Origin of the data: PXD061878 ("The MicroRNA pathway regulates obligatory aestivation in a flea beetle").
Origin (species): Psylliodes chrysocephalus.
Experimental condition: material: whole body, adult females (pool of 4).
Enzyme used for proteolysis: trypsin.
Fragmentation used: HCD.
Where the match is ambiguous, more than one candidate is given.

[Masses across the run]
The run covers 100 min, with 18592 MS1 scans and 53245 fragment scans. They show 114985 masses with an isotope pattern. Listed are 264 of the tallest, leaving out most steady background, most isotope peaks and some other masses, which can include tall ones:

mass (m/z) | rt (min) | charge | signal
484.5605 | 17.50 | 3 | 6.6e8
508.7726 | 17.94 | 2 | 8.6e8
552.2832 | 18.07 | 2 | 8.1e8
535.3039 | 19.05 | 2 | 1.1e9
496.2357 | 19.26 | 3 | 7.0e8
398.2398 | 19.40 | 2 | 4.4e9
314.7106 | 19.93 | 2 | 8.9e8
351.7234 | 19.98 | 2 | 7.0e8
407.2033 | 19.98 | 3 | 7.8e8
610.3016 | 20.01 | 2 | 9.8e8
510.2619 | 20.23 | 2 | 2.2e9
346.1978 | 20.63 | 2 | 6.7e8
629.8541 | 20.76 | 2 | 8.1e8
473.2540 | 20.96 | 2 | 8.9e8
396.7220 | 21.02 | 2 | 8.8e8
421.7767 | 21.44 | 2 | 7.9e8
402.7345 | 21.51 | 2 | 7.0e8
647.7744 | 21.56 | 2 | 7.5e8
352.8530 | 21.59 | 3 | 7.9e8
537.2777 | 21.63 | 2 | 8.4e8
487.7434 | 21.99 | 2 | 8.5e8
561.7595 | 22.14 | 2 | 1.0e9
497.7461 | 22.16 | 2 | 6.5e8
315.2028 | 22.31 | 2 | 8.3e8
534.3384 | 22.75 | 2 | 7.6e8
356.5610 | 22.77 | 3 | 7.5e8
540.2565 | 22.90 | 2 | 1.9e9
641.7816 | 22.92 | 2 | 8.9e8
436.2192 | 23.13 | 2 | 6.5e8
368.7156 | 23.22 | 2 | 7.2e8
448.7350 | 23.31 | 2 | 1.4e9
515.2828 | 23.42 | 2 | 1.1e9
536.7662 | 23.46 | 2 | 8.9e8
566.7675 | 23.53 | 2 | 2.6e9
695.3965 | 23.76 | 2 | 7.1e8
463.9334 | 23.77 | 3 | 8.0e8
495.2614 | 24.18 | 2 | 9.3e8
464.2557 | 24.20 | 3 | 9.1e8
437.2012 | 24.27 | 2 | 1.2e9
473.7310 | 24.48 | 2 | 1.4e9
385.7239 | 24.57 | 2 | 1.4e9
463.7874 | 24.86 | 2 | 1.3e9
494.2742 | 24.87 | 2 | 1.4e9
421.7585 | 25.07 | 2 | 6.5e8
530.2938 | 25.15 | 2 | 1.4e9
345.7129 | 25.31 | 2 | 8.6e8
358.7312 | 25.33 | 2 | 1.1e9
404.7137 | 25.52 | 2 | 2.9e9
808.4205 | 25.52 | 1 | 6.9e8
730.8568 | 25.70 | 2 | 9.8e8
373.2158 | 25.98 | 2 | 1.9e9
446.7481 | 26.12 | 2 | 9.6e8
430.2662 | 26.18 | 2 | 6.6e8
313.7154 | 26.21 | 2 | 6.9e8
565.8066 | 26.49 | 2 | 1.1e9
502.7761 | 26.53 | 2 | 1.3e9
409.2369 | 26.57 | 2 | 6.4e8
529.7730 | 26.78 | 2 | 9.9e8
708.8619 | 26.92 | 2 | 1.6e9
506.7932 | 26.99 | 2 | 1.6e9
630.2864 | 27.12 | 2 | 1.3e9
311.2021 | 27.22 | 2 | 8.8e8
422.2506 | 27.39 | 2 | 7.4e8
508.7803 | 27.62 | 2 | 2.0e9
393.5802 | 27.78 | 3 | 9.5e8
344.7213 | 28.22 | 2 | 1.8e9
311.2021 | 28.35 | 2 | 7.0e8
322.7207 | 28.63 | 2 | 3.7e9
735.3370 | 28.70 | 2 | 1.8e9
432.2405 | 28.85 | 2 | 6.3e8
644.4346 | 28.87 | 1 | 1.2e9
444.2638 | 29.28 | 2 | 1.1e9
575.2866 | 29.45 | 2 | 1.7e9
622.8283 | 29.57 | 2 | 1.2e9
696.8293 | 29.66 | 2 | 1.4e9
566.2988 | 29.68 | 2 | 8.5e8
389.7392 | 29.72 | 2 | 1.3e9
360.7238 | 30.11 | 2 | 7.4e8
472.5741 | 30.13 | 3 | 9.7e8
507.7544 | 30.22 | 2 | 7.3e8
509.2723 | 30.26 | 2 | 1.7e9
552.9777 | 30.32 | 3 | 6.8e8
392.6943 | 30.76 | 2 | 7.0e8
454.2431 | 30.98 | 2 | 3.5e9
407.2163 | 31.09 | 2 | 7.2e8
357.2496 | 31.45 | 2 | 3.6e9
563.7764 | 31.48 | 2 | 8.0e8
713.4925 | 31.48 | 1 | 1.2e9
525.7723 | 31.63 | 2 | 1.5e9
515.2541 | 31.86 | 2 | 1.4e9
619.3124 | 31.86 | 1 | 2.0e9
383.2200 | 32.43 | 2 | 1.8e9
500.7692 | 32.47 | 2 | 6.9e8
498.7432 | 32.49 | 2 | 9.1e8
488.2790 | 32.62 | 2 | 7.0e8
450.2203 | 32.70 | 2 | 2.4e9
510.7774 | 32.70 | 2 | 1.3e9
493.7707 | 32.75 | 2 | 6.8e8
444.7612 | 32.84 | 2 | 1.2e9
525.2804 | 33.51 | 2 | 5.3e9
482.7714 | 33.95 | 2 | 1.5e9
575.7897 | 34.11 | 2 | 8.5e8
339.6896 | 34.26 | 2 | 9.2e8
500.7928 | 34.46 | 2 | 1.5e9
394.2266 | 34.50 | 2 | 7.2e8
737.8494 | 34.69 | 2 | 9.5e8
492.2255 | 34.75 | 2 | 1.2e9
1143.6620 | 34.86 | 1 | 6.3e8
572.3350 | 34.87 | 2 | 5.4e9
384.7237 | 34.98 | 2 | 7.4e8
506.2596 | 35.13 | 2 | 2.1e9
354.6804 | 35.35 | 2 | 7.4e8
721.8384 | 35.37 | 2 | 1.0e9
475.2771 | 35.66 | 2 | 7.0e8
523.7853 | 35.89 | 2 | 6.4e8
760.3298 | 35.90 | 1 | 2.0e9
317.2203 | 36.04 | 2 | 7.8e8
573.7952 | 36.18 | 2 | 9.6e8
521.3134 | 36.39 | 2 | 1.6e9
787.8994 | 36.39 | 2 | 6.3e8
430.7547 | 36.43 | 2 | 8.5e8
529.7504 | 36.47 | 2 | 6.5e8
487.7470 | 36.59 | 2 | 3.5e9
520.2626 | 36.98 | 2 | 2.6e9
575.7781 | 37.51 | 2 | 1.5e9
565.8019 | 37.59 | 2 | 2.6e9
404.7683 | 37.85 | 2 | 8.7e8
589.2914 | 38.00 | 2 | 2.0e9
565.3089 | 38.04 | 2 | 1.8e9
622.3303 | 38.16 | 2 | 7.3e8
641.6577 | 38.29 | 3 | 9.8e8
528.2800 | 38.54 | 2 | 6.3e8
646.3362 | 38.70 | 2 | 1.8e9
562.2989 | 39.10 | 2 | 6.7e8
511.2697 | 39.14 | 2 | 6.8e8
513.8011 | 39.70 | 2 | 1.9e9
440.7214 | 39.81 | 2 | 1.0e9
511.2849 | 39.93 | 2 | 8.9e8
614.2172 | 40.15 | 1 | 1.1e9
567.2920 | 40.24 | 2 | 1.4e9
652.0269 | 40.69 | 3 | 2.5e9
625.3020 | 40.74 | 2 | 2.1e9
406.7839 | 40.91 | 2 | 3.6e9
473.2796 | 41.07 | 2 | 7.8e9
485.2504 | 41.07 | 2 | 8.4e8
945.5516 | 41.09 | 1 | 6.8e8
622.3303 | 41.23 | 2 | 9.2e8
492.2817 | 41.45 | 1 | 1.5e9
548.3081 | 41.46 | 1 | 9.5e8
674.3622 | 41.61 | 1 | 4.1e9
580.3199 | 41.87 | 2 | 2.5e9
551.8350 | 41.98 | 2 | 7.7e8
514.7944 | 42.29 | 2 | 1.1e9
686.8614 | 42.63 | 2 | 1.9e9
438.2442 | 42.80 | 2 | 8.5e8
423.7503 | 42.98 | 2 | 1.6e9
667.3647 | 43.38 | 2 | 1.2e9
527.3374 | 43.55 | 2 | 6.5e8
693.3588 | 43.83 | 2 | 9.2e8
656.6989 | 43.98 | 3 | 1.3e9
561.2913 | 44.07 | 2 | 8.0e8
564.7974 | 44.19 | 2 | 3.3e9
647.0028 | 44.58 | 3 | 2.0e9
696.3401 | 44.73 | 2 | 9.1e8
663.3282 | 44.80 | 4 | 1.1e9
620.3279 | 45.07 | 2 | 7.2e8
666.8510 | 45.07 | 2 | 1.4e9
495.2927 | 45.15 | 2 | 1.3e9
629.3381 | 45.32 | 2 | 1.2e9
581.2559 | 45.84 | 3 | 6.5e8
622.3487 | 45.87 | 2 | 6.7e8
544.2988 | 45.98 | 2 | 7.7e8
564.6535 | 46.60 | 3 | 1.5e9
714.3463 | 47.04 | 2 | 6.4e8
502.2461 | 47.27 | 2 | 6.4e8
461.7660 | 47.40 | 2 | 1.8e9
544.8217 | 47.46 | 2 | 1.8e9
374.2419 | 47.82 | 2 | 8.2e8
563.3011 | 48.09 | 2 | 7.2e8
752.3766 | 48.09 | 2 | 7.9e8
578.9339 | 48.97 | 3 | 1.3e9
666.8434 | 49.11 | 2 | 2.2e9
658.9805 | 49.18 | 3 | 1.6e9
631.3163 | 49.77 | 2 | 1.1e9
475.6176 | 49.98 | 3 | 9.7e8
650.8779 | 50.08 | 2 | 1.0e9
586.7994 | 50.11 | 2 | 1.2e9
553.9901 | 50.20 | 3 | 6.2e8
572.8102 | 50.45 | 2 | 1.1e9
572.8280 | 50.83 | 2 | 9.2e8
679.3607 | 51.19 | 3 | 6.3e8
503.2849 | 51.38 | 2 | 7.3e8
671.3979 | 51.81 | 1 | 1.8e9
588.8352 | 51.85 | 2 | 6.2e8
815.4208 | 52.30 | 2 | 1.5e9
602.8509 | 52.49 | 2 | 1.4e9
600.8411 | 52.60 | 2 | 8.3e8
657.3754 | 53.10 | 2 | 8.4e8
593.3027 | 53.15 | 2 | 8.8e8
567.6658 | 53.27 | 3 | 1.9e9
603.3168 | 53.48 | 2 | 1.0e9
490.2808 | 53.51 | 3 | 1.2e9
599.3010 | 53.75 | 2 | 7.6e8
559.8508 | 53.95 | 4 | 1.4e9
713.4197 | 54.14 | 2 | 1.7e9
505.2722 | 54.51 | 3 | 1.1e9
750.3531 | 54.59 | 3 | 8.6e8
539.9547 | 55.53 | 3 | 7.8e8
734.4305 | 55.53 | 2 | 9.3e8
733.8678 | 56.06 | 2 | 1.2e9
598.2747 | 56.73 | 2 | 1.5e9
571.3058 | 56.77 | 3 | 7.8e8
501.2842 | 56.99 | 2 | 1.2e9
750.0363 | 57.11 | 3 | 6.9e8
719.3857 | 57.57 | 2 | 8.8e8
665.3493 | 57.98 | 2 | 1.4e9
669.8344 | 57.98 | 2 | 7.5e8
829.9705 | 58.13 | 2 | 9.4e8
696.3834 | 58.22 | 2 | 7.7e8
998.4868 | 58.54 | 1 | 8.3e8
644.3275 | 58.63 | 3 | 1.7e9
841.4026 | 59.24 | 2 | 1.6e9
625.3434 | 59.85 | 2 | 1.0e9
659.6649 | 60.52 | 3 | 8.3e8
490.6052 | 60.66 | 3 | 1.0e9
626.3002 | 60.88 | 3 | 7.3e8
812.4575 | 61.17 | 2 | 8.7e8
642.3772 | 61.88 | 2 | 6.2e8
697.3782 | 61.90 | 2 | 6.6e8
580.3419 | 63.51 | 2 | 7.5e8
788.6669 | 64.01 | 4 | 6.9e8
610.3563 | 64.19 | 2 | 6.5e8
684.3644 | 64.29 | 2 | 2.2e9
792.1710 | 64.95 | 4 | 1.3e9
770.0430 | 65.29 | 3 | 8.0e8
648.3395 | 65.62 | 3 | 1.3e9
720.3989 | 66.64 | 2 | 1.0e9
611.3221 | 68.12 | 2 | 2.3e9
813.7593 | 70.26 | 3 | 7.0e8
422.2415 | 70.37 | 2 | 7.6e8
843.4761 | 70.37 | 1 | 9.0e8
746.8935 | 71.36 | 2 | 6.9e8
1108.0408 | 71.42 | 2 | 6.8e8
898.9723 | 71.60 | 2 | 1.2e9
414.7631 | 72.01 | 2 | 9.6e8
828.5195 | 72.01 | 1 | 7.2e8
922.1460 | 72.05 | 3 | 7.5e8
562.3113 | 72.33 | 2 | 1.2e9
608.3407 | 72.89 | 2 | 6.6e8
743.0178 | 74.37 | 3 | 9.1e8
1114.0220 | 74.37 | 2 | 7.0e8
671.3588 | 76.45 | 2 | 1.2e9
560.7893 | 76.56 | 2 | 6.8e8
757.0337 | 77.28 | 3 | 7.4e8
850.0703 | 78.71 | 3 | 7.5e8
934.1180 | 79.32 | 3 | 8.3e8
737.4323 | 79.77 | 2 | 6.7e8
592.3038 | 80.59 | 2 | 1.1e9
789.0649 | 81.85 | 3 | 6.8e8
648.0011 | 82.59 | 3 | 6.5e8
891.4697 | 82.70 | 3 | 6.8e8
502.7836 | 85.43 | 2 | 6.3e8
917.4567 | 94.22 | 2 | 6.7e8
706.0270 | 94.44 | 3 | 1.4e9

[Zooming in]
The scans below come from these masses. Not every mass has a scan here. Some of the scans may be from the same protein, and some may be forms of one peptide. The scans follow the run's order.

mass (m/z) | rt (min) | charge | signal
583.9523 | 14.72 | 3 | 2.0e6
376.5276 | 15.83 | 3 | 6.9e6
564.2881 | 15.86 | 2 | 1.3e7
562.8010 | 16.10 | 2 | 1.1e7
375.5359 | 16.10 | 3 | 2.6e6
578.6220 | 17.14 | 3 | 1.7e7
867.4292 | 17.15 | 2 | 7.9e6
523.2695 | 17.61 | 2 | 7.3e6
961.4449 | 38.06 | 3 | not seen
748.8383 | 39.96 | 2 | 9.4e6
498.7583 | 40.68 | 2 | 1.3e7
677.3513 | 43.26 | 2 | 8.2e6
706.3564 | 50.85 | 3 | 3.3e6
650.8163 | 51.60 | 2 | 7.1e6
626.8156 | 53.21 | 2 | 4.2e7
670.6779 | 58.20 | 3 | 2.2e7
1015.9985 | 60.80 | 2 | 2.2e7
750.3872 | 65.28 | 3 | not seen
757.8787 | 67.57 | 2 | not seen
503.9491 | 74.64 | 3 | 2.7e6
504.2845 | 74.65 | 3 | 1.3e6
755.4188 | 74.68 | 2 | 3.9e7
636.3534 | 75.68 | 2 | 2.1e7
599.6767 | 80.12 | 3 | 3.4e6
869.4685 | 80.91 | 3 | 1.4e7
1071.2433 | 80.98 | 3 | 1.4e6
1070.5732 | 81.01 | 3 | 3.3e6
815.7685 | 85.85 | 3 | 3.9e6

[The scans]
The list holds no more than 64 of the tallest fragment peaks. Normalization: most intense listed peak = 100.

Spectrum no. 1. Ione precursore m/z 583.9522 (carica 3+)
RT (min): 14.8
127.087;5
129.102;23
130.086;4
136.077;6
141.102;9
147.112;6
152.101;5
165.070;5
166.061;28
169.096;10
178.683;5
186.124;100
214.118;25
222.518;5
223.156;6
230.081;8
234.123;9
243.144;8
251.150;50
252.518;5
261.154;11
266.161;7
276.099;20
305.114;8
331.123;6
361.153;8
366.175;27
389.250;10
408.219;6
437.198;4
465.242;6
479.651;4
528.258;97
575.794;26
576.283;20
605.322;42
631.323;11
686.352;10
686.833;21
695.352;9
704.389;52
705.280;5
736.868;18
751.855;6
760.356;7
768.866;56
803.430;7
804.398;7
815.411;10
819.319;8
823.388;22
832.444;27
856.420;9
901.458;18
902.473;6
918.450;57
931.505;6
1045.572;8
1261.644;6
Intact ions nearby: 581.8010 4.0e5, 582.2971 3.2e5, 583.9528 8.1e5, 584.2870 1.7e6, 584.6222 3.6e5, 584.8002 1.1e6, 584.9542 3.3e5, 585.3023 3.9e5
Ions assigned: y1-H2O+ at 129.102, y1-NH3+ at 130.086, y1+ at 147.112, a2+ at 186.124, b2+ at 214.118, internal NK at 243.144, internal M(+15.99)Q at 276.099, internal SEN at 331.123, b3+ at 361.153, y3+ at 389.250, y7-NH3++ at 408.219, y5+ at 605.322, y11++ at 631.323, y12-H2O++ at 686.352, y12-NH3++ at 686.833, y12++ at 695.352, y6+ at 704.389, b6+ at 705.280, y13-CH4SO++ at 736.868, y13-NH3++ at 760.356, y13++ at 768.866, y7-NH3+ at 815.411, b7+ at 819.319, y7+ at 832.444, y8+ at 931.505, y9+ at 1045.572, y11+ at 1261.644
Putative IDs:
  NVM(+15.99)QSENVQVSENKK, probability 98%
Protein: Uncharacterized protein (PSYICH_LOCUS9432, A0A9P0CXP6)

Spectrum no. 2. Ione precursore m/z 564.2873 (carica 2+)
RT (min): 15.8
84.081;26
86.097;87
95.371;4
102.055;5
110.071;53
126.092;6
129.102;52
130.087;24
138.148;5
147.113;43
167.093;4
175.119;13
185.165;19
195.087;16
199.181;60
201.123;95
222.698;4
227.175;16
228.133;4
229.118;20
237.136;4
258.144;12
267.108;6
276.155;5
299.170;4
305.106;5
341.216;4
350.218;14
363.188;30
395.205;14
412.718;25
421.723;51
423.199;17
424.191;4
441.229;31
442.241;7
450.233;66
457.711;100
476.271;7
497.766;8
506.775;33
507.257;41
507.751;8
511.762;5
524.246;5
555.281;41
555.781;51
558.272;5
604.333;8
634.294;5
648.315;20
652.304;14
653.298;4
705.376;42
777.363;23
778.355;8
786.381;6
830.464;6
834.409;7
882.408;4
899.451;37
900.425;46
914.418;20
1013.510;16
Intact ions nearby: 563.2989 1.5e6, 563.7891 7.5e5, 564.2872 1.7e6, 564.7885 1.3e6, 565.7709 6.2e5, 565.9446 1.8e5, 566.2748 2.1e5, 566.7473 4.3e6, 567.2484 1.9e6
Ions assigned: Imm-K-NH3 at 84.081, Imm-L/I at 86.097, Imm-E at 102.055, Imm-H at 110.071, y1-H2O+ at 129.102, y1-NH3+ at 130.087, y1+ at 147.113, internal GH-CO at 167.093, internal GH at 195.087, a2+ at 201.123, b2+ at 229.118, a3+ at 258.144, y2+ at 276.155, y3+ at 363.188, a4+ at 395.205, y7-H2O++ at 412.718, y7++ at 421.723, b4+ at 423.199, internal GHTQ at 424.191, y8-H2O++ at 441.229, y8++ at 450.233, y4+ at 476.271, y9-H2O++ at 497.766, y9++ at 506.775, b5+ at 524.246, precursor-H2O++ at 555.281, precursor-NH3++ at 555.781, y5+ at 604.333, b6-H2O+ at 634.294, b6+ at 652.304, y6+ at 705.376, b8-H2O+ at 834.409, y8+ at 899.451
Putative IDs:
  DLGHTQISEK, probability 99%
Protein: Uncharacterized protein (PSYICH_LOCUS9432, A0A9P0CXP6)

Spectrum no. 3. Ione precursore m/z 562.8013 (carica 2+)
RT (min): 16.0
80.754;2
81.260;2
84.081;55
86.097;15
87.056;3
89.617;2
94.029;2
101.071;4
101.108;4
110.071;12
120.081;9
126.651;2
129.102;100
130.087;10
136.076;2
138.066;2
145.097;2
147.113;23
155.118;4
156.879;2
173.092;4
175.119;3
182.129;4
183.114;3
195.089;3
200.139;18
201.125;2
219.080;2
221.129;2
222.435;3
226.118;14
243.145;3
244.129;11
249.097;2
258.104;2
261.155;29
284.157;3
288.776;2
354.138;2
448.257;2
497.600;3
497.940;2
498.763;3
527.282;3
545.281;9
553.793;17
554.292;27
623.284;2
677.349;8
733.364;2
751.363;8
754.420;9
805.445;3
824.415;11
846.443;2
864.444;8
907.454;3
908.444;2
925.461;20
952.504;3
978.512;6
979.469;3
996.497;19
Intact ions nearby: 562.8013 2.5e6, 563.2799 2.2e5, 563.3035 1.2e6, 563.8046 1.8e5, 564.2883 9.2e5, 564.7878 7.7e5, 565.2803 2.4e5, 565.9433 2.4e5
Ions assigned: Imm-K-NH3 at 84.081, Imm-L/I at 86.097, Imm-N at 87.056, a1+ at 101.108, Imm-F at 120.081, y1-H2O+ at 129.102, y1-NH3+ at 130.087, internal AT-CO at 145.097, y1+ at 147.113, internal AT at 173.092, b2-H2O+ at 182.129, b2-NH3+ at 183.114, b2+ at 200.139, y2-H2O+ at 243.145, y2-NH3+ at 244.129, y2+ at 261.155, b3-NH3+ at 284.157, b4+ at 448.257, precursor-H2O++ at 553.793, precursor-NH3++ at 554.292, y6+ at 677.349, b7+ at 751.363, y7+ at 824.415, b8-H2O+ at 846.443, b8+ at 864.444, y8-H2O+ at 907.454, y8-NH3+ at 908.444, y8+ at 925.461, y9-NH3+ at 979.469, y9+ at 996.497
Putative IDs:
  KATFDSTINK, probability 99%
Protein: Uncharacterized protein (PSYICH_LOCUS9432, A0A9P0CXP6)

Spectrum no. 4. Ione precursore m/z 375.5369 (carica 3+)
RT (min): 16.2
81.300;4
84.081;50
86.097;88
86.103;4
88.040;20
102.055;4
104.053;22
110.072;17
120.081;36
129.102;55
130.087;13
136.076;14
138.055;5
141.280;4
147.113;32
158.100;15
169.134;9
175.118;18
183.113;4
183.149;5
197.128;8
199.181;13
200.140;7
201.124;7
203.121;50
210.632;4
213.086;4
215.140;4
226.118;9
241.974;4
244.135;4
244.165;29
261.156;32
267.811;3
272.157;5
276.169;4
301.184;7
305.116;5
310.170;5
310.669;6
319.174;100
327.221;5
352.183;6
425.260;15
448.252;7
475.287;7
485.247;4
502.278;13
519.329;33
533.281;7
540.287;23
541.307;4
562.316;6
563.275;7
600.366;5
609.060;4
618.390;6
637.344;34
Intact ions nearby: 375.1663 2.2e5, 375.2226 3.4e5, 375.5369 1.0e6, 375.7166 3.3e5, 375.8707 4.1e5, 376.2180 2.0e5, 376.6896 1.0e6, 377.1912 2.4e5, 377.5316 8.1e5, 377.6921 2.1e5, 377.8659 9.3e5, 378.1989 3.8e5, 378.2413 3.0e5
The same neutral mass as scan 3, in a different charge state and at about the same time. The peaks in common include that scan's b2+, b4+, y1+ and y2+.
Ions assigned: Imm-K-NH3 at 84.081, Imm-L/I at 86.097, Imm-D at 88.040, Imm-F at 120.081, y1-H2O+ at 129.102, y1-NH3+ at 130.087, y1+ at 147.113, b2-NH3+ at 183.113, b2+ at 200.140, y2+ at 261.156, b3+ at 301.184, b4+ at 448.252, y4+ at 475.287, y5+ at 562.316, b5+ at 563.275
Putative IDs:
  KATFDSTINK, probability 99%
Protein: Uncharacterized protein (PSYICH_LOCUS9432, A0A9P0CXP6)

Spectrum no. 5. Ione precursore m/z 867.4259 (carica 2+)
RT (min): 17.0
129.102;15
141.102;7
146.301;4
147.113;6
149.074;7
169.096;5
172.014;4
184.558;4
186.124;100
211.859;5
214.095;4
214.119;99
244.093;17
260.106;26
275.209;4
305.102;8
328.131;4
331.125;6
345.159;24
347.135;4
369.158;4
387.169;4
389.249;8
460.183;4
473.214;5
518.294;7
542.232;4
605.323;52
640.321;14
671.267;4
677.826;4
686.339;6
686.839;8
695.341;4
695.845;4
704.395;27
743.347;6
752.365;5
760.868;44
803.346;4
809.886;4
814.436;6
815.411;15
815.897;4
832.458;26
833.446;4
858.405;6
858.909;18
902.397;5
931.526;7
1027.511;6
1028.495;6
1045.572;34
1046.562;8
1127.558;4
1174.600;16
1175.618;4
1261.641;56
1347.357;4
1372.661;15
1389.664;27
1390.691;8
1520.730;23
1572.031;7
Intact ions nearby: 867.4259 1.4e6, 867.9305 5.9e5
Compared with scan 1, the neutral mass is about 16.00 Da lighter. Shared peaks include scan 1's y3+, y5+, y6+, y7+, y8+, y9+, y11+ and y12++. Shifted by that mass, divided by the ion's charge: scan 1's b3+ to 345.159, y13++ to 760.868.
Ions assigned: y1-H2O+ at 129.102, y1+ at 147.113, a2+ at 186.124, b2+ at 214.119, internal EN at 244.093, internal MQ at 260.106, y2+ at 275.209, b3-NH3+ at 328.131, internal SEN at 331.125, b3+ at 345.159, y3+ at 389.249, b4+ at 473.214, y4+ at 518.294, b5-H2O+ at 542.232, y5+ at 605.323, y12-H2O++ at 686.339, y12-NH3++ at 686.839, y12++ at 695.341, y12++ 13C at 695.845, y6+ at 704.395, y13-NH3++ at 752.365, y13++ at 760.868, b7+ at 803.346, y7-H2O+ at 814.436, y7-NH3+ at 815.411, y7+ at 832.458, precursor-NH3++ at 858.909, b8+ at 902.397, y8+ at 931.526, y9+ at 1045.572, y10+ at 1174.600, y11+ at 1261.641, y12-NH3+ at 1372.661, y13+ at 1520.730
Putative IDs:
  NVMQSENVQVSENKK, probability 99%
Protein: Uncharacterized protein (PSYICH_LOCUS9432, A0A9P0CXP6)

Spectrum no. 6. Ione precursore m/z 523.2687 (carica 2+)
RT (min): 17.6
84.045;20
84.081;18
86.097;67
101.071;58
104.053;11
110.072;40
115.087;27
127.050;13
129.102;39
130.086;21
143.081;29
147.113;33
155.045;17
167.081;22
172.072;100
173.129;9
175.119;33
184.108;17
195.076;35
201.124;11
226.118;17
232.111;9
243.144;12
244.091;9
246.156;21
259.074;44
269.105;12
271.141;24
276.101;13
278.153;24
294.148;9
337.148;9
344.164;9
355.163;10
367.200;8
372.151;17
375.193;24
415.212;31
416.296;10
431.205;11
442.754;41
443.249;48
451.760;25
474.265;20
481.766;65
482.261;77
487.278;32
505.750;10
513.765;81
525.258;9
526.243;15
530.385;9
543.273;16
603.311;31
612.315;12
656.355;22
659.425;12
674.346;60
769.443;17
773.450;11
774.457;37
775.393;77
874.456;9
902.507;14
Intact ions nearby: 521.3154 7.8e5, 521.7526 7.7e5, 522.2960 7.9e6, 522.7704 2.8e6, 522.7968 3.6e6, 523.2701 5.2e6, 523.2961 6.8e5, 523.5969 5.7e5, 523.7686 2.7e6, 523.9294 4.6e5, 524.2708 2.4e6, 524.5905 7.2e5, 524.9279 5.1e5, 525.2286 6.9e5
Ions assigned: Imm-E-H2O at 84.045, b2-NH3+ at 155.045, b2+ at 172.072, y1+ at 175.119, a3+ at 243.144, y2+ at 246.156, b3+ at 271.141, b4-NH3+ at 355.163, y3+ at 375.193, y4+ at 474.265, y5+ at 603.311, y6+ at 674.346, y7+ at 775.393, y8+ at 874.456
Putative IDs:
  GNVTAEVEAR, probability 99%
Protein: NADH dehydrogenase [ubiquinone] 1 beta subcomplex subunit 11, mitochondrial (PSYICH_LOCUS9092, A0A9P0GGA3)

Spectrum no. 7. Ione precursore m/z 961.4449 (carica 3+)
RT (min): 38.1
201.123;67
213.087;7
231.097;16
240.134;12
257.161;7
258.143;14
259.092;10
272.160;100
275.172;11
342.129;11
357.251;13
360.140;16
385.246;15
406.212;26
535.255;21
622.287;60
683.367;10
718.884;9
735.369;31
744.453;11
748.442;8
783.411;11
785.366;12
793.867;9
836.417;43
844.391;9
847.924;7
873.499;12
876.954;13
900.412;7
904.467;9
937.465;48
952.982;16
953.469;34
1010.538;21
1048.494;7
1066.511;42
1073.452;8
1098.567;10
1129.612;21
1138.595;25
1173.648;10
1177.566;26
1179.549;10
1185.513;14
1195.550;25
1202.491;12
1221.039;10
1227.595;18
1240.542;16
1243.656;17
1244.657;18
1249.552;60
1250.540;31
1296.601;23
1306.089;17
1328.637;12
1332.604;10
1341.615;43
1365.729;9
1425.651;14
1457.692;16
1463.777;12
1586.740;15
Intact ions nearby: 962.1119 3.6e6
Ions assigned: b2+ at 201.123, internal ET-H2O at 213.087, internal ET at 231.097, y2-H2O+ at 257.161, y2-NH3+ at 258.143, internal EE at 259.092, b3+ at 272.160, y2+ at 275.172, internal EET-H2O at 342.129, a4+ at 357.251, internal EET at 360.140, b4+ at 385.246, y3+ at 406.212, y4+ at 535.255, y5+ at 622.287, y6+ at 735.369, b15-NH3++ at 785.366, b15++ at 793.867, y7+ at 836.417, b16++ at 844.391, b17-NH3++ at 900.412, y8+ at 937.465, y9-H2O+ at 1048.494, y9+ at 1066.511, b11+ at 1098.567, y20++ at 1185.513, y10+ at 1195.550, y21++ at 1221.039, b12+ at 1227.595, y22-H2O++ at 1240.542, y22++ at 1249.552, y11+ at 1296.601, y23++ at 1306.089, b13+ at 1328.637, y24-H2O++ at 1332.604, y24++ at 1341.615, y12+ at 1425.651, b14+ at 1457.692, b15+ at 1586.740
Putative IDs:
  TVAIGAGNREEETEETEETTLSEMQK, probability 99%
Protein: Uncharacterized protein (PSYICH_LOCUS9432, A0A9P0CXP6)

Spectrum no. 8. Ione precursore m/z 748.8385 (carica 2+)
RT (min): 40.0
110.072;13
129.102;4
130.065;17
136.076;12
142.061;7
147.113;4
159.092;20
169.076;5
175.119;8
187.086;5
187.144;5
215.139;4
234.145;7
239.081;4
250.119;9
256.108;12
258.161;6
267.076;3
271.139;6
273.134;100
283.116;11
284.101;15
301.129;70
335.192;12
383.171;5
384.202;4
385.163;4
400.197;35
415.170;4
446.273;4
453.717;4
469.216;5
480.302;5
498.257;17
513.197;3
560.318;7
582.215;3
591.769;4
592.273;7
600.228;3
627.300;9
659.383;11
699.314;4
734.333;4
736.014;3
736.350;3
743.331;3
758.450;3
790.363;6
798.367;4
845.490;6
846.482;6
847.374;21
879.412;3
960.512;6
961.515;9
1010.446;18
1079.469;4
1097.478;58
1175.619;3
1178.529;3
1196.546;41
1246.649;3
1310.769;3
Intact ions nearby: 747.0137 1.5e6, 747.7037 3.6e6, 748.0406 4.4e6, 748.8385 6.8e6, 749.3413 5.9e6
Ions assigned: y1-H2O+ at 129.102, Imm-Y at 136.076, y1+ at 147.113, Imm-W at 159.092, y2+ at 234.145, a2+ at 273.134, b2-H2O+ at 283.116, b2-NH3+ at 284.101, b2+ at 301.129, y3+ at 335.192, b3-NH3+ at 383.171, b3+ at 400.197, b4-H2O+ at 469.216, y4+ at 498.257, internal YGYE at 513.197, y5+ at 627.300, y6+ at 790.363, y8+ at 1010.446, y9-H2O+ at 1079.469, y9+ at 1097.478, y10-H2O+ at 1178.529, y10+ at 1196.546
Putative IDs:
  NWVSYGYEYTSK, probability 99%
Protein: NADH dehydrogenase [ubiquinone] 1 beta subcomplex subunit 11, mitochondrial (PSYICH_LOCUS9092, A0A9P0GGA3)

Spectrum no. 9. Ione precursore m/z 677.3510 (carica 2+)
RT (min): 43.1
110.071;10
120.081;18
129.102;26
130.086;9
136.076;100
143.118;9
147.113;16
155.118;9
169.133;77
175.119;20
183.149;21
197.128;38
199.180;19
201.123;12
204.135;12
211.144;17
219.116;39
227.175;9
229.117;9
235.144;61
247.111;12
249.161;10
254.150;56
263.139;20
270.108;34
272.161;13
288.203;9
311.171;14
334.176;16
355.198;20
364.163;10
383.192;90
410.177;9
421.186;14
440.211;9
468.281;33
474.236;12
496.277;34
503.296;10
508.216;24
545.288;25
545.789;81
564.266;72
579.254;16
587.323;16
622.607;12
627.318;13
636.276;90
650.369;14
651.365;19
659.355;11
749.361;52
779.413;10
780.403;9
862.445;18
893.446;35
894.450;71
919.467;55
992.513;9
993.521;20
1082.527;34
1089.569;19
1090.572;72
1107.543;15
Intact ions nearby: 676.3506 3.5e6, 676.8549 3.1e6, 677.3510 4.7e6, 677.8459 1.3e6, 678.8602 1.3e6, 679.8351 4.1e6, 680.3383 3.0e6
Ions assigned: y1-H2O+ at 129.102, y1-NH3+ at 130.086, Imm-Y at 136.076, y1+ at 147.113, y2+ at 204.135, b3-H2O+ at 254.150, b3+ at 272.161, internal IYG at 334.176, y3+ at 364.163, y4+ at 421.186, b5-H2O+ at 474.236, y5+ at 508.216, y6+ at 579.254, b6-H2O+ at 587.323, y7+ at 636.276, y8+ at 749.361, y9+ at 862.445, y10+ at 919.467, y11+ at 1082.527
Putative IDs:
  GTIYGLLGASGC(+57.02)GK, probability 90%
Protein: Uncharacterized protein (PSYICH_LOCUS2187, A0A9P0G875)

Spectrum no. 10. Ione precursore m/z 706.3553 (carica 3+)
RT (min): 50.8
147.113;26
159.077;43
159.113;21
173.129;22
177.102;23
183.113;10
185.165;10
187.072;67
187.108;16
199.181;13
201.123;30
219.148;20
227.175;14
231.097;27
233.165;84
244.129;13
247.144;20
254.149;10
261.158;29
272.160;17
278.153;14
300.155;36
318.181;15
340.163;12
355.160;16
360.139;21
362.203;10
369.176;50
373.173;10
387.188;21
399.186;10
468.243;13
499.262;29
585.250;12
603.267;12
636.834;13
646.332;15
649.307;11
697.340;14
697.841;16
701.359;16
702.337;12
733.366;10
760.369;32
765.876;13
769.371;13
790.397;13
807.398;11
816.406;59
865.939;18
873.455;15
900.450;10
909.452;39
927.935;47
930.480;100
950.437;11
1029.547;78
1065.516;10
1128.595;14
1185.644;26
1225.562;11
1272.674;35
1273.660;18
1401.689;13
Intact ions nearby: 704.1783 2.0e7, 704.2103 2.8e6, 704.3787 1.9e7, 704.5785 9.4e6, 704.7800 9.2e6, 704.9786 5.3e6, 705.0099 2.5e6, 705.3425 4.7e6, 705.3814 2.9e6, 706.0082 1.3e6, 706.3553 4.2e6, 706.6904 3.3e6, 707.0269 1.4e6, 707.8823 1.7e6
Ions assigned: y1+ at 147.113, a2+ at 159.077, internal SV-CO at 159.113, internal IS-CO at 173.129, internal IS-H2O at 183.113, b2+ at 187.072, internal SV at 187.108, internal IS at 201.123, internal TE at 231.097, internal SGV at 244.129, a3+ at 272.160, b3+ at 300.155, internal TEE at 360.139, y3+ at 362.203, b4-H2O+ at 369.176, internal ESGV at 373.173, b4+ at 387.188, b5-H2O+ at 468.243, y4+ at 499.262, y12++ at 636.834, y5+ at 646.332, y13++ at 701.359, y6+ at 760.369, y14++ at 765.876, y15-H2O++ at 807.398, y15++ at 816.406, y16++ at 865.939, y7+ at 873.455, y17-H2O++ at 900.450, y17++ at 909.452, y8+ at 930.480, y9+ at 1029.547, y11+ at 1185.644, y12+ at 1272.674
Putative IDs:
  DAISVTEESGVVGLNFHQSK, probability 99%
Protein: Uncharacterized protein (PSYICH_LOCUS2187, A0A9P0G875)

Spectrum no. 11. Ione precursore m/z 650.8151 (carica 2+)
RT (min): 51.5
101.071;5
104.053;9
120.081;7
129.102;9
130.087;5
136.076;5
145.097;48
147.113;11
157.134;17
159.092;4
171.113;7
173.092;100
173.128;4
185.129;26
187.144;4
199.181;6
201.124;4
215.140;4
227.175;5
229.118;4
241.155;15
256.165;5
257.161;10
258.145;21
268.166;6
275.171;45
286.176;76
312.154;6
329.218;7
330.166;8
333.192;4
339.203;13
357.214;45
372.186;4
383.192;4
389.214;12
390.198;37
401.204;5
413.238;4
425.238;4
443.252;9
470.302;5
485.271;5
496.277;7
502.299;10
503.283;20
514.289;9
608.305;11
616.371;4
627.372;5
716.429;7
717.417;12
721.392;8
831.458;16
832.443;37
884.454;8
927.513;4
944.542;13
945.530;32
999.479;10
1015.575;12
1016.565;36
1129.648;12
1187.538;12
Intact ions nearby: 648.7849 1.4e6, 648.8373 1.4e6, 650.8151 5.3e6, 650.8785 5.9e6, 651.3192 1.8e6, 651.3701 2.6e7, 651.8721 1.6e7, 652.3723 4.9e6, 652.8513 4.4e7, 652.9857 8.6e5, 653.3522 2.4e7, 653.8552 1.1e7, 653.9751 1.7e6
Ions assigned: Imm-M at 104.053, y1-H2O+ at 129.102, y1-NH3+ at 130.087, Imm-Y at 136.076, y1+ at 147.113, Imm-W at 159.092, b2+ at 171.113, y2+ at 333.192, y5+ at 608.305, y6+ at 721.392, y7+ at 884.454, y8+ at 999.479, y10+ at 1187.538
Putative IDs:
  IGMDYISSTWK, probability 90%
Protein: Lysosomal Pro-X carboxypeptidase (PSYICH_LOCUS10854, A0A9P0GI31)

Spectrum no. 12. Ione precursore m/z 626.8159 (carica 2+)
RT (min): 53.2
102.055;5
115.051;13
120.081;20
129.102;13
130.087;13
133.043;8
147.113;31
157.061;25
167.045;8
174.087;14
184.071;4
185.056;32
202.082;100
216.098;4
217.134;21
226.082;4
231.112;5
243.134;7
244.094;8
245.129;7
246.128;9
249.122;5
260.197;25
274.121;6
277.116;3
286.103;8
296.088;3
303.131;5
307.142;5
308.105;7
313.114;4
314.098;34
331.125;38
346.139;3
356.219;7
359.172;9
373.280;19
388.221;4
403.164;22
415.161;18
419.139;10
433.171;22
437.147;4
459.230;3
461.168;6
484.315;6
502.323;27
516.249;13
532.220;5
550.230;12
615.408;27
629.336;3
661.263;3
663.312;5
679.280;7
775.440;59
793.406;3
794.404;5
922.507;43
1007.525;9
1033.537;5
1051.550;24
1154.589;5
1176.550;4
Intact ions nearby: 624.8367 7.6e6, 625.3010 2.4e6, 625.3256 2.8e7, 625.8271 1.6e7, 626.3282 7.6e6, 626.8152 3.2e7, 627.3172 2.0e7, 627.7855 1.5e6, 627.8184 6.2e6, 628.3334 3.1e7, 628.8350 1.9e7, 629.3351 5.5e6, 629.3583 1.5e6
Ions assigned: Imm-E at 102.055, Imm-C(cam) at 133.043, a2+ at 174.087, b2-H2O+ at 184.071, b2-NH3+ at 185.056, b2+ at 202.082, a3+ at 303.131, b3-H2O+ at 313.114, b3-NH3+ at 314.098, b3+ at 331.125, y6+ at 794.404, y7+ at 922.507, y8-H2O+ at 1033.537, y8+ at 1051.550
Putative IDs:
  NSEKC(+57.02)PHKPR, probability 40%
  none of these, probability 60%
Protein: Uncharacterized protein (PSYICH_LOCUS9389, A0A9P0GGN6), if the peptide is right

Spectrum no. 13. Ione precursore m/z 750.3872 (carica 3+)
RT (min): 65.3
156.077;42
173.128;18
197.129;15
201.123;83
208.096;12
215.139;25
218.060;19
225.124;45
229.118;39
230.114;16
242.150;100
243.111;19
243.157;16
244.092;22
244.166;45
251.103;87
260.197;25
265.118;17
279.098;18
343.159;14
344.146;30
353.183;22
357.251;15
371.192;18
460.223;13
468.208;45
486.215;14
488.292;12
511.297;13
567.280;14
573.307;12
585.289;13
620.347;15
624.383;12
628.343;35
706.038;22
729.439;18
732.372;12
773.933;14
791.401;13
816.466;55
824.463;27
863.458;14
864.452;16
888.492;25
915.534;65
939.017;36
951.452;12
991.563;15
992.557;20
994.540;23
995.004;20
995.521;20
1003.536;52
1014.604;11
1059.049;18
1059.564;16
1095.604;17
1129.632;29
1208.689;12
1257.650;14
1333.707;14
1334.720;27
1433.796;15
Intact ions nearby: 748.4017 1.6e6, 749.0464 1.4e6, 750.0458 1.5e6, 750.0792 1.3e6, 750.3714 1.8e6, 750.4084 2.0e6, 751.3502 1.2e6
Ions assigned: -
Putative IDs: unidentified

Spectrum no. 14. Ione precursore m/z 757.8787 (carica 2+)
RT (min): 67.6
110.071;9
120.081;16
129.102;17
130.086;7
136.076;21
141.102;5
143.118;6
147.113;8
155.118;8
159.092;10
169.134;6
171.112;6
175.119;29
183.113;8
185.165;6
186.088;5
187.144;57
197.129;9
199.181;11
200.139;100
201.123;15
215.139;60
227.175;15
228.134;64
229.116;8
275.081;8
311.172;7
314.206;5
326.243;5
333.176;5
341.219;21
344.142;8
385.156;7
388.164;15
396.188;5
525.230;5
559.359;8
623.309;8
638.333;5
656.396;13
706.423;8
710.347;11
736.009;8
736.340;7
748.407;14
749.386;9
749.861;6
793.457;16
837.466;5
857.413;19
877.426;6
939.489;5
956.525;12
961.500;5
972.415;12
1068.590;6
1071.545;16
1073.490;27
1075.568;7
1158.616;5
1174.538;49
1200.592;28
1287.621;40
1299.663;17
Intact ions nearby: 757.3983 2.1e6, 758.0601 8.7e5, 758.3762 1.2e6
Ions assigned: Imm-F at 120.081, y1+ at 175.119, a2+ at 200.139, b2+ at 228.134, b3+ at 341.219, y5+ at 623.309, y6+ at 710.347, y7+ at 857.413, y9+ at 1073.490, y10+ at 1174.538, y11+ at 1287.621
Putative IDs:
  NILTTDFSSFVDR, probability 99%
Protein: Cytochrome P450 (PSYICH_LOCUS15436, A0A9P0DF42)

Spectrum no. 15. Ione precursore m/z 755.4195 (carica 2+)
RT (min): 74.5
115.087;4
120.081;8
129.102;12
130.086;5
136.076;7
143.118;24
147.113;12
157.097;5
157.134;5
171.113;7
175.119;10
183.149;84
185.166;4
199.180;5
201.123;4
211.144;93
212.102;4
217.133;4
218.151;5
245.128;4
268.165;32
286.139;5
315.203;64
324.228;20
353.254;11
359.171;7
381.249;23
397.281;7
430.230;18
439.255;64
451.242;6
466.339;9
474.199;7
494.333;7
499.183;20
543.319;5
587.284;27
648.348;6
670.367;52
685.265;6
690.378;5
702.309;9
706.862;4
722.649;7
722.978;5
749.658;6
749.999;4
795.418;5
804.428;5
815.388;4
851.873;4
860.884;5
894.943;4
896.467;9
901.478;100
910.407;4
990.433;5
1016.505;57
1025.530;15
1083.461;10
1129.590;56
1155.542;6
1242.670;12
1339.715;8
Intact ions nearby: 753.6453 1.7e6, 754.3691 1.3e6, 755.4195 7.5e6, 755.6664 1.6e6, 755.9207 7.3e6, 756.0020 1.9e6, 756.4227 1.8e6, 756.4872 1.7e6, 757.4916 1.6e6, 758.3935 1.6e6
Ions assigned: Imm-F at 120.081, y1-H2O+ at 129.102, y1-NH3+ at 130.086, a2+ at 143.118, y1+ at 147.113, b2+ at 171.113, internal LP-CO at 183.149, y2-NH3+ at 201.123, internal LP at 211.144, internal PN at 212.102, y2+ at 218.151, b3+ at 268.165, y3+ at 315.203, internal LPL at 324.228, a4+ at 353.254, internal PNF at 359.171, b4+ at 381.249, y4+ at 430.230, internal PLID at 439.255, y8++ at 451.242, a5+ at 466.339, internal DPNF at 474.199, b5+ at 494.333, y5+ at 543.319, internal PNFID at 587.284, y12++ at 670.367, y6+ at 690.378, y7+ at 804.428, y8+ at 901.478, y9+ at 1016.505, y10+ at 1129.590, y11+ at 1242.670, y12+ at 1339.715
Putative IDs:
  GLPLIDPNFIDPAK, probability 99%
Protein: NADH dehydrogenase [ubiquinone] 1 beta subcomplex subunit 11, mitochondrial (PSYICH_LOCUS9092, A0A9P0GGA3)

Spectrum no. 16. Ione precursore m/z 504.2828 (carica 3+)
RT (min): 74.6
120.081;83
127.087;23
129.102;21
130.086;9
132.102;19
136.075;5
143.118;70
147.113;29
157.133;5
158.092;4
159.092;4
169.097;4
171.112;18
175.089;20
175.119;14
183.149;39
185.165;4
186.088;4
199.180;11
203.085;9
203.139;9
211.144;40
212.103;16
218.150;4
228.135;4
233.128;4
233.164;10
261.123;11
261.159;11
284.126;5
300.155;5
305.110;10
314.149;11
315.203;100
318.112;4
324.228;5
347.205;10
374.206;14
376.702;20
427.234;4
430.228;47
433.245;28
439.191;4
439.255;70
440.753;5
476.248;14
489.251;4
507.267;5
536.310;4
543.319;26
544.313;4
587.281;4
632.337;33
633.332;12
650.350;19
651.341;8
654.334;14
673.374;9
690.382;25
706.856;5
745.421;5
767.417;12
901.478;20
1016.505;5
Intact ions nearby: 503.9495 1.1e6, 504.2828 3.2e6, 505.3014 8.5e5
Ions assigned: Imm-F at 120.081, y1-H2O+ at 129.102, y1-NH3+ at 130.086, a2+ at 143.118, y1+ at 147.113, internal PA at 169.097, b2+ at 171.112, internal LP-CO at 183.149, internal LP at 211.144, internal PN at 212.103, y2+ at 218.150, internal FI-CO at 233.164, internal FI at 261.159, internal DPA at 284.126, y3+ at 315.203, internal LPL at 324.228, y4+ at 430.228, internal PLID at 439.255, internal PLIDP at 536.310, y5+ at 543.319, internal PNFID at 587.281, internal PLIDPN at 650.350, y6+ at 690.382, y8+ at 901.478, y9+ at 1016.505
Putative IDs:
  GLPLIDPNFIDPAK selected as M+1, probability 99%
Protein: NADH dehydrogenase [ubiquinone] 1 beta subcomplex subunit 11, mitochondrial (PSYICH_LOCUS9092, A0A9P0GGA3)

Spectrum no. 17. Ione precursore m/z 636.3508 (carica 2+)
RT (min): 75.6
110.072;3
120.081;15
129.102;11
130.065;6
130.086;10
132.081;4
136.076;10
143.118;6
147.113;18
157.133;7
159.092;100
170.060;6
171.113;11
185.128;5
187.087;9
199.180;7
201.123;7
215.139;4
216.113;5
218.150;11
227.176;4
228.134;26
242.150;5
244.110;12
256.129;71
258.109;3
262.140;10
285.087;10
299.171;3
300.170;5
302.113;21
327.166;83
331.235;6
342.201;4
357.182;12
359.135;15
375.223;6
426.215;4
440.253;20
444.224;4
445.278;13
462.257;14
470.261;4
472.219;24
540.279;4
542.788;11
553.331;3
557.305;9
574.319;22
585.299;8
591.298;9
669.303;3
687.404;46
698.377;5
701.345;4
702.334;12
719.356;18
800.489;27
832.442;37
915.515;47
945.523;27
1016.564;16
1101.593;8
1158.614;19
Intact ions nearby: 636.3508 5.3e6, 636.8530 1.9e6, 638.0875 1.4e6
Ions assigned: y1-H2O+ at 129.102, y1-NH3+ at 130.086, a2+ at 143.118, y1+ at 147.113, internal LA-CO at 157.133, Imm-W at 159.092, b2+ at 171.113, internal LA at 185.128, internal II-CO at 199.180, y2-NH3+ at 201.123, internal GW-CO at 216.113, y2+ at 218.150, internal II at 227.176, internal NL at 228.134, internal GW at 244.110, internal NLA at 299.171, internal WD at 302.113, y3+ at 331.235, internal DII at 342.201, internal GWD at 359.135, a4+ at 444.224, y4+ at 445.278, internal IIEN at 470.261, b4+ at 472.219, y9-NH3++ at 542.788, a5+ at 557.305, y5+ at 574.319, b5+ at 585.299, y6+ at 687.404, y7+ at 800.489, y8+ at 915.515, y9+ at 1101.593, y10+ at 1158.614
Putative IDs:
  LGWDIIENLAK, probability 99%
Protein: Lysosomal Pro-X carboxypeptidase (PSYICH_LOCUS10854, A0A9P0GI31)

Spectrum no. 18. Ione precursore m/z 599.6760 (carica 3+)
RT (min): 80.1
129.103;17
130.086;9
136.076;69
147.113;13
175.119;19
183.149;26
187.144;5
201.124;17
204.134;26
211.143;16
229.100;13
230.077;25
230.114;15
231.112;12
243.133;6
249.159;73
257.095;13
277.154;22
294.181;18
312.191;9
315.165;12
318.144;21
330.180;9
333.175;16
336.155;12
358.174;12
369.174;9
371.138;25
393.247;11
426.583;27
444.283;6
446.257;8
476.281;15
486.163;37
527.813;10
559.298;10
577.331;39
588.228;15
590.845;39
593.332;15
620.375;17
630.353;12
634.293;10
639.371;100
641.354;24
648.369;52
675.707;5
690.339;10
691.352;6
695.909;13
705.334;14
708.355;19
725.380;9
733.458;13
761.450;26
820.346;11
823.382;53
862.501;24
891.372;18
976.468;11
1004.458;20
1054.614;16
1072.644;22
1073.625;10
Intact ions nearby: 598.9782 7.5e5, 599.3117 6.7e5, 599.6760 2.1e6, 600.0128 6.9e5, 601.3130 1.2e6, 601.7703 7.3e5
Ions assigned: Imm-Y at 136.076, y1+ at 175.119, a2+ at 249.159, b2+ at 277.154, internal PLT-H2O at 294.181, internal PLT at 312.191, internal STF-H2O at 318.144, internal STF at 336.155, y4+ at 476.281, y10-H2O++ at 527.813, y5+ at 577.331, y6-H2O+ at 630.353, y6+ at 648.369, b6+ at 725.380, y7+ at 761.450, y8+ at 862.501, y10-H2O+ at 1054.614, y10+ at 1072.644
Putative IDs:
  YISTFLPLTLATTSLR, probability 99%
Protein: Uncharacterized protein (PSYICH_LOCUS2187, A0A9P0G875)

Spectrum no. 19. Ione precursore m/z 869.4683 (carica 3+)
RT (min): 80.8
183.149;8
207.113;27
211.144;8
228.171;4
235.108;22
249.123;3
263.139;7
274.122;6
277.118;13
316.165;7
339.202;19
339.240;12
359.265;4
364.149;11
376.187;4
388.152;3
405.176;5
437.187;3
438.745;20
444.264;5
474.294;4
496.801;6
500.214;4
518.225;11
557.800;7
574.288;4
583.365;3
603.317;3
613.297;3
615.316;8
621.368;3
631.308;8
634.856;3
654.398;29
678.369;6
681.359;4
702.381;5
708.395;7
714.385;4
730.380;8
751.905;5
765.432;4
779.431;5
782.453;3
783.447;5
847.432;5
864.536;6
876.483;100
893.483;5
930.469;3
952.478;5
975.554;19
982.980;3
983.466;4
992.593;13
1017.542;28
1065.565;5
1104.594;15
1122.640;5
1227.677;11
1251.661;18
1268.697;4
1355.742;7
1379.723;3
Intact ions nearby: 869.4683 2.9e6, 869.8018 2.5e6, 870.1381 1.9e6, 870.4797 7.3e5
Ions assigned: internal PL-CO at 183.149, a2+ at 207.113, internal PL at 211.144, y2-H2O+ at 228.171, b2+ at 235.108, internal FE-CO at 249.123, internal FE at 277.118, internal PFA at 316.165, internal PLQ at 339.202, internal PLK at 339.240, y3+ at 359.265, b3+ at 364.149, internal FEV at 376.187, internal QFE at 405.176, y8++ at 438.745, internal KPFA at 444.264, y4+ at 474.294, internal PASFD at 518.225, b10++ at 557.800, b5+ at 574.288, internal PLKPF at 583.365, internal PLQFE at 615.316, internal PASFDL at 631.308, internal PLKPFA at 654.398, b12++ at 678.369, y12-H2O++ at 681.359, b6+ at 702.381, y6+ at 708.395, internal PLQFEV at 714.385, b13++ at 751.905, y7+ at 779.431, y8+ at 876.483, y9+ at 975.554, b9+ at 1017.542, y10+ at 1104.594, b11+ at 1227.677, y11+ at 1251.661, b12+ at 1355.742, y12+ at 1379.723
Putative IDs:
  SFEPLKPFAPLQFEVPASFDLVK, probability 99%
Protein: Uncharacterized protein (PSYICH_LOCUS9432, A0A9P0CXP6)

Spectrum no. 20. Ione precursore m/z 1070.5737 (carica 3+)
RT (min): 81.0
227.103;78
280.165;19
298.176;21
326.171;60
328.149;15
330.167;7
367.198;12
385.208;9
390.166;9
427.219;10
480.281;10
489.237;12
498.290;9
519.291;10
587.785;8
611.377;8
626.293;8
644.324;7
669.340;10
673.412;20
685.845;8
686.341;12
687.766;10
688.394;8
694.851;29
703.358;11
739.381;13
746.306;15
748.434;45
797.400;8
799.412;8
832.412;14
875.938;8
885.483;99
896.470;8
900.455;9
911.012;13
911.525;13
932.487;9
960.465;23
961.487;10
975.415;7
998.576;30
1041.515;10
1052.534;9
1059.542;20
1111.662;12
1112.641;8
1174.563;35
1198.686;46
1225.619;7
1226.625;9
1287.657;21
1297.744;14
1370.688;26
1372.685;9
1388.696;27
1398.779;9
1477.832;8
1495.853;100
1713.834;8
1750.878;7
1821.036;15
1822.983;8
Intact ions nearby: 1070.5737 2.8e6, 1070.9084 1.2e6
Ions assigned: internal PE at 227.103, internal VPT-H2O at 280.165, internal VPT at 298.176, internal PEV at 326.171, internal TPE at 328.149, internal EVT at 330.167, internal PTVS at 385.208, b3+ at 390.166, internal PEVT at 427.219, b4+ at 489.237, internal PTVSL at 498.290, internal PTVSLI at 611.377, internal PDHLY at 626.293, y5+ at 673.412, b6+ at 703.358, internal PDHLYL at 739.381, y13++ at 748.434, b7+ at 832.412, y7+ at 885.483, y16++ at 911.012, b8+ at 960.465, y8+ at 998.576, b9-H2O+ at 1041.515, b9+ at 1059.542, y9+ at 1111.662, b10+ at 1174.563, y10+ at 1198.686, b11+ at 1287.657, y11+ at 1297.744, b12-H2O+ at 1370.688, b12+ at 1388.696, y12+ at 1398.779, y13-H2O+ at 1477.832, y13+ at 1495.853, b15+ at 1713.834, y16+ at 1821.036
Putative IDs:
  YPEVTLEQVDLTPEVPTVSLIPDHLYLK selected as M+1, probability 70%
  PYEVTLEQVDLTPEVPTVSLIPDHLYLK selected as M+1, probability 30%
The order of two neighbouring residues is in doubt.
Protein: Tudor domain-containing protein (PSYICH_LOCUS2271, A0A9P0G6X4), if the peptide is right

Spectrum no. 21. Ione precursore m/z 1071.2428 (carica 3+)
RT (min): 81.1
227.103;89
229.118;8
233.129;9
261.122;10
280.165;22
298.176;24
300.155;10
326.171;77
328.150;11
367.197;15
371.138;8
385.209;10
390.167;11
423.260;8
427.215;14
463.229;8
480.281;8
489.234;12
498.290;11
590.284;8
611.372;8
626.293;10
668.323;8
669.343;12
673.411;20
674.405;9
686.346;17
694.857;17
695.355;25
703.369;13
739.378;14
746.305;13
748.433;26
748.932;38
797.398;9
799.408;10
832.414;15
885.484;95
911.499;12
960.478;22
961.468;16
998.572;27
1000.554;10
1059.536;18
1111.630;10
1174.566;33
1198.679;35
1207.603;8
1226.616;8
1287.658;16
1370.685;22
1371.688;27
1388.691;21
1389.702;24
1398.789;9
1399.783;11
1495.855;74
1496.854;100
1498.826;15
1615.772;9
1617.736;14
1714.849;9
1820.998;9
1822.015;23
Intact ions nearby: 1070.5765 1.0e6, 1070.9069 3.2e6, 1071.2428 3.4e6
Ions assigned: internal PE at 227.103, internal EV at 229.118, a2+ at 233.129, b2+ at 261.122, internal VPT-H2O at 280.165, internal VPT at 298.176, internal PEV at 326.171, internal TPE at 328.150, internal PTVS at 385.209, b3+ at 390.167, y3+ at 423.260, internal IPDH at 463.229, b4+ at 489.234, internal PTVSL at 498.290, b5+ at 590.284, internal PDHLY at 626.293, internal PEVTLE at 669.343, y5+ at 673.411, b6+ at 703.369, internal PDHLYL at 739.378, y13++ at 748.433, y13++ 13C at 748.932, b7+ at 832.414, y7+ at 885.484, b8+ at 960.478, y8+ at 998.572, b9+ at 1059.536, y9+ at 1111.630, b10+ at 1174.566, y10+ at 1198.679, b11+ at 1287.658, b12-H2O+ at 1370.685, b12-NH3+ at 1371.688, b12+ at 1388.691, b12+ 13C at 1389.702, y12+ at 1398.789, y12+ 13C at 1399.783, y13+ at 1495.855, y13+ 13C at 1496.854, y16+ at 1820.998, y16+ 13C at 1822.015
Putative IDs:
  YPEVTLEQVDLTPEVPTVSLIPDHLYLK selected as M+3, probability 85%
  PYEVTLEQVDLTPEVPTVSLIPDHLYLK selected as M+3, probability 15%
The order of two neighbouring residues is in doubt.
Protein: Tudor domain-containing protein (PSYICH_LOCUS2271, A0A9P0G6X4)

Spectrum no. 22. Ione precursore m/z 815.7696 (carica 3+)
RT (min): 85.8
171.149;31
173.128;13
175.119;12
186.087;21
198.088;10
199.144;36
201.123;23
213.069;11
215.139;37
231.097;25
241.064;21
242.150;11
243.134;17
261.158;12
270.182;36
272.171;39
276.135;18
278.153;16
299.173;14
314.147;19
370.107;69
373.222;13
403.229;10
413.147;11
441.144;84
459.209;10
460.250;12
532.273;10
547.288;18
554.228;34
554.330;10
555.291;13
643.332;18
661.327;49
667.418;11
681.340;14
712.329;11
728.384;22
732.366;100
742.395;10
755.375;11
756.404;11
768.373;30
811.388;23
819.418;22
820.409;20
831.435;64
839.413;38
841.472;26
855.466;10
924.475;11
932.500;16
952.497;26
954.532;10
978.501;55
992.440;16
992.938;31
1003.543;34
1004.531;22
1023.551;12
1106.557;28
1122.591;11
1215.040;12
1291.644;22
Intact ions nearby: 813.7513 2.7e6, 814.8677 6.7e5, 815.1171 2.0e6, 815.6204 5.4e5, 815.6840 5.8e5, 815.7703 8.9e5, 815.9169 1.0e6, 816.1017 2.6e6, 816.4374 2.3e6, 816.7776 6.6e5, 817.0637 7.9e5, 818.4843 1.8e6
Ions assigned: a2+ at 171.149, y1+ at 175.119, b2+ at 199.144, b3+ at 270.182, y2+ at 272.171, internal LGQ at 299.173, internal GQQ at 314.147, y3+ at 373.222, internal LTDE at 459.209, y4+ at 460.250, y5+ at 547.288, y6+ at 661.327, b7+ at 728.384, y7+ at 732.366, y8+ at 831.435, b8+ at 841.472, y9+ at 978.501, y10+ at 1106.557, y12+ at 1291.644
Putative IDs:
  VVALTDEILSLGQQFVANSSTPR, probability 99%
Protein: Peptidase M3A/M3B catalytic domain-containing protein (PSYICH_LOCUS4122, A0A9P0CPI1)

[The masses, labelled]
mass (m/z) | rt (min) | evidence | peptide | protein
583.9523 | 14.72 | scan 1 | NVM(+15.99)QSENVQVSENKK | Uncharacterized protein (A0A9P0CXP6)
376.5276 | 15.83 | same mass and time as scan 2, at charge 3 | DLGHTQISEK | Uncharacterized protein (A0A9P0CXP6)
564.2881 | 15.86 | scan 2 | DLGHTQISEK | Uncharacterized protein (A0A9P0CXP6)
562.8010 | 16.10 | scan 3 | KATFDSTINK | Uncharacterized protein (A0A9P0CXP6)
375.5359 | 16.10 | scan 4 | KATFDSTINK | Uncharacterized protein (A0A9P0CXP6)
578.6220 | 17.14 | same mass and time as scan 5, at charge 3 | NVMQSENVQVSENKK | Uncharacterized protein (A0A9P0CXP6)
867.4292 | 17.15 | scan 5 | NVMQSENVQVSENKK | Uncharacterized protein (A0A9P0CXP6)
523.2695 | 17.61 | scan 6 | GNVTAEVEAR | NADH dehydrogenase [ubiquinone] 1 beta subcomplex subunit 11, mitochondrial (A0A9P0GGA3)
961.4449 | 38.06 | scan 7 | TVAIGAGNREEETEETEETTLSEMQK | Uncharacterized protein (A0A9P0CXP6)
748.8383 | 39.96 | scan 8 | NWVSYGYEYTSK | NADH dehydrogenase [ubiquinone] 1 beta subcomplex subunit 11, mitochondrial (A0A9P0GGA3)
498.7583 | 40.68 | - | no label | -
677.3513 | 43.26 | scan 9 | GTIYGLLGASGC(+57.02)GK | Uncharacterized protein (A0A9P0G875)
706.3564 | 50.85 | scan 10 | DAISVTEESGVVGLNFHQSK | Uncharacterized protein (A0A9P0G875)
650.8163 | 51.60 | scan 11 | IGMDYISSTWK | Lysosomal Pro-X carboxypeptidase (A0A9P0GI31)
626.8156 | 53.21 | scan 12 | NSEKC(+57.02)PHKPR (only a guess) | Uncharacterized protein (A0A9P0GGN6), if the peptide is right
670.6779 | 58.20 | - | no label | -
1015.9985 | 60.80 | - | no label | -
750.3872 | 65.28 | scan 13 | no label | -
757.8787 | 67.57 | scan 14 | NILTTDFSSFVDR | Cytochrome P450 (A0A9P0DF42)
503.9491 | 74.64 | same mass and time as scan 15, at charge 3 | GLPLIDPNFIDPAK | NADH dehydrogenase [ubiquinone] 1 beta subcomplex subunit 11, mitochondrial (A0A9P0GGA3)
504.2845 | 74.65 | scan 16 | GLPLIDPNFIDPAK selected as M+1 | NADH dehydrogenase [ubiquinone] 1 beta subcomplex subunit 11, mitochondrial (A0A9P0GGA3)
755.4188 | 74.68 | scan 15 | GLPLIDPNFIDPAK | NADH dehydrogenase [ubiquinone] 1 beta subcomplex subunit 11, mitochondrial (A0A9P0GGA3)
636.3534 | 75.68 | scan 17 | LGWDIIENLAK | Lysosomal Pro-X carboxypeptidase (A0A9P0GI31)
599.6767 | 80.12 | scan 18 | YISTFLPLTLATTSLR | Uncharacterized protein (A0A9P0G875)
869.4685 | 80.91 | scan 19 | SFEPLKPFAPLQFEVPASFDLVK | Uncharacterized protein (A0A9P0CXP6)
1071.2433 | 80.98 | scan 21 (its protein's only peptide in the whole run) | YPEVTLEQVDLTPEVPTVSLIPDHLYLK selected as M+3 | Tudor domain-containing protein (A0A9P0G6X4) (rests on one peptide)
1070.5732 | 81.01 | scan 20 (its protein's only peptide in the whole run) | YPEVTLEQVDLTPEVPTVSLIPDHLYLK selected as M+1 (uncertain) | Tudor domain-containing protein (A0A9P0G6X4), if the peptide is right (rests on one peptide)
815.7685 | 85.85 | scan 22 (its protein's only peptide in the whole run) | VVALTDEILSLGQQFVANSSTPR | Peptidase M3A/M3B catalytic domain-containing protein (A0A9P0CPI1) (rests on one peptide)

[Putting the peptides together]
- Scans 1, 2, 3, 4, 5, 7 and 19: 5 peptides of Uncharacterized protein (PSYICH_LOCUS9432, A0A9P0CXP6). These scans cover residues 13-58, 74-88 and 120-142 of its 351 residues.
- Scans 6, 8, 15 and 16: 3 peptides of NADH dehydrogenase [ubiquinone] 1 beta subcomplex subunit 11, mitochondrial (PSYICH_LOCUS9092, A0A9P0GGA3). These scans cover residues 31-40, 48-59 and 112-125 of its 141 residues.
- Scans 9, 10 and 18: 3 peptides of Uncharacterized protein (PSYICH_LOCUS2187, A0A9P0G875). These scans cover residues 96-109, 334-353 and 739-754 of its 795 residues.
- Scans 11 and 17: 2 peptides of Lysosomal Pro-X carboxypeptidase (PSYICH_LOCUS10854, A0A9P0GI31). These scans cover residues 228-238 and 241-251 of its 479 residues.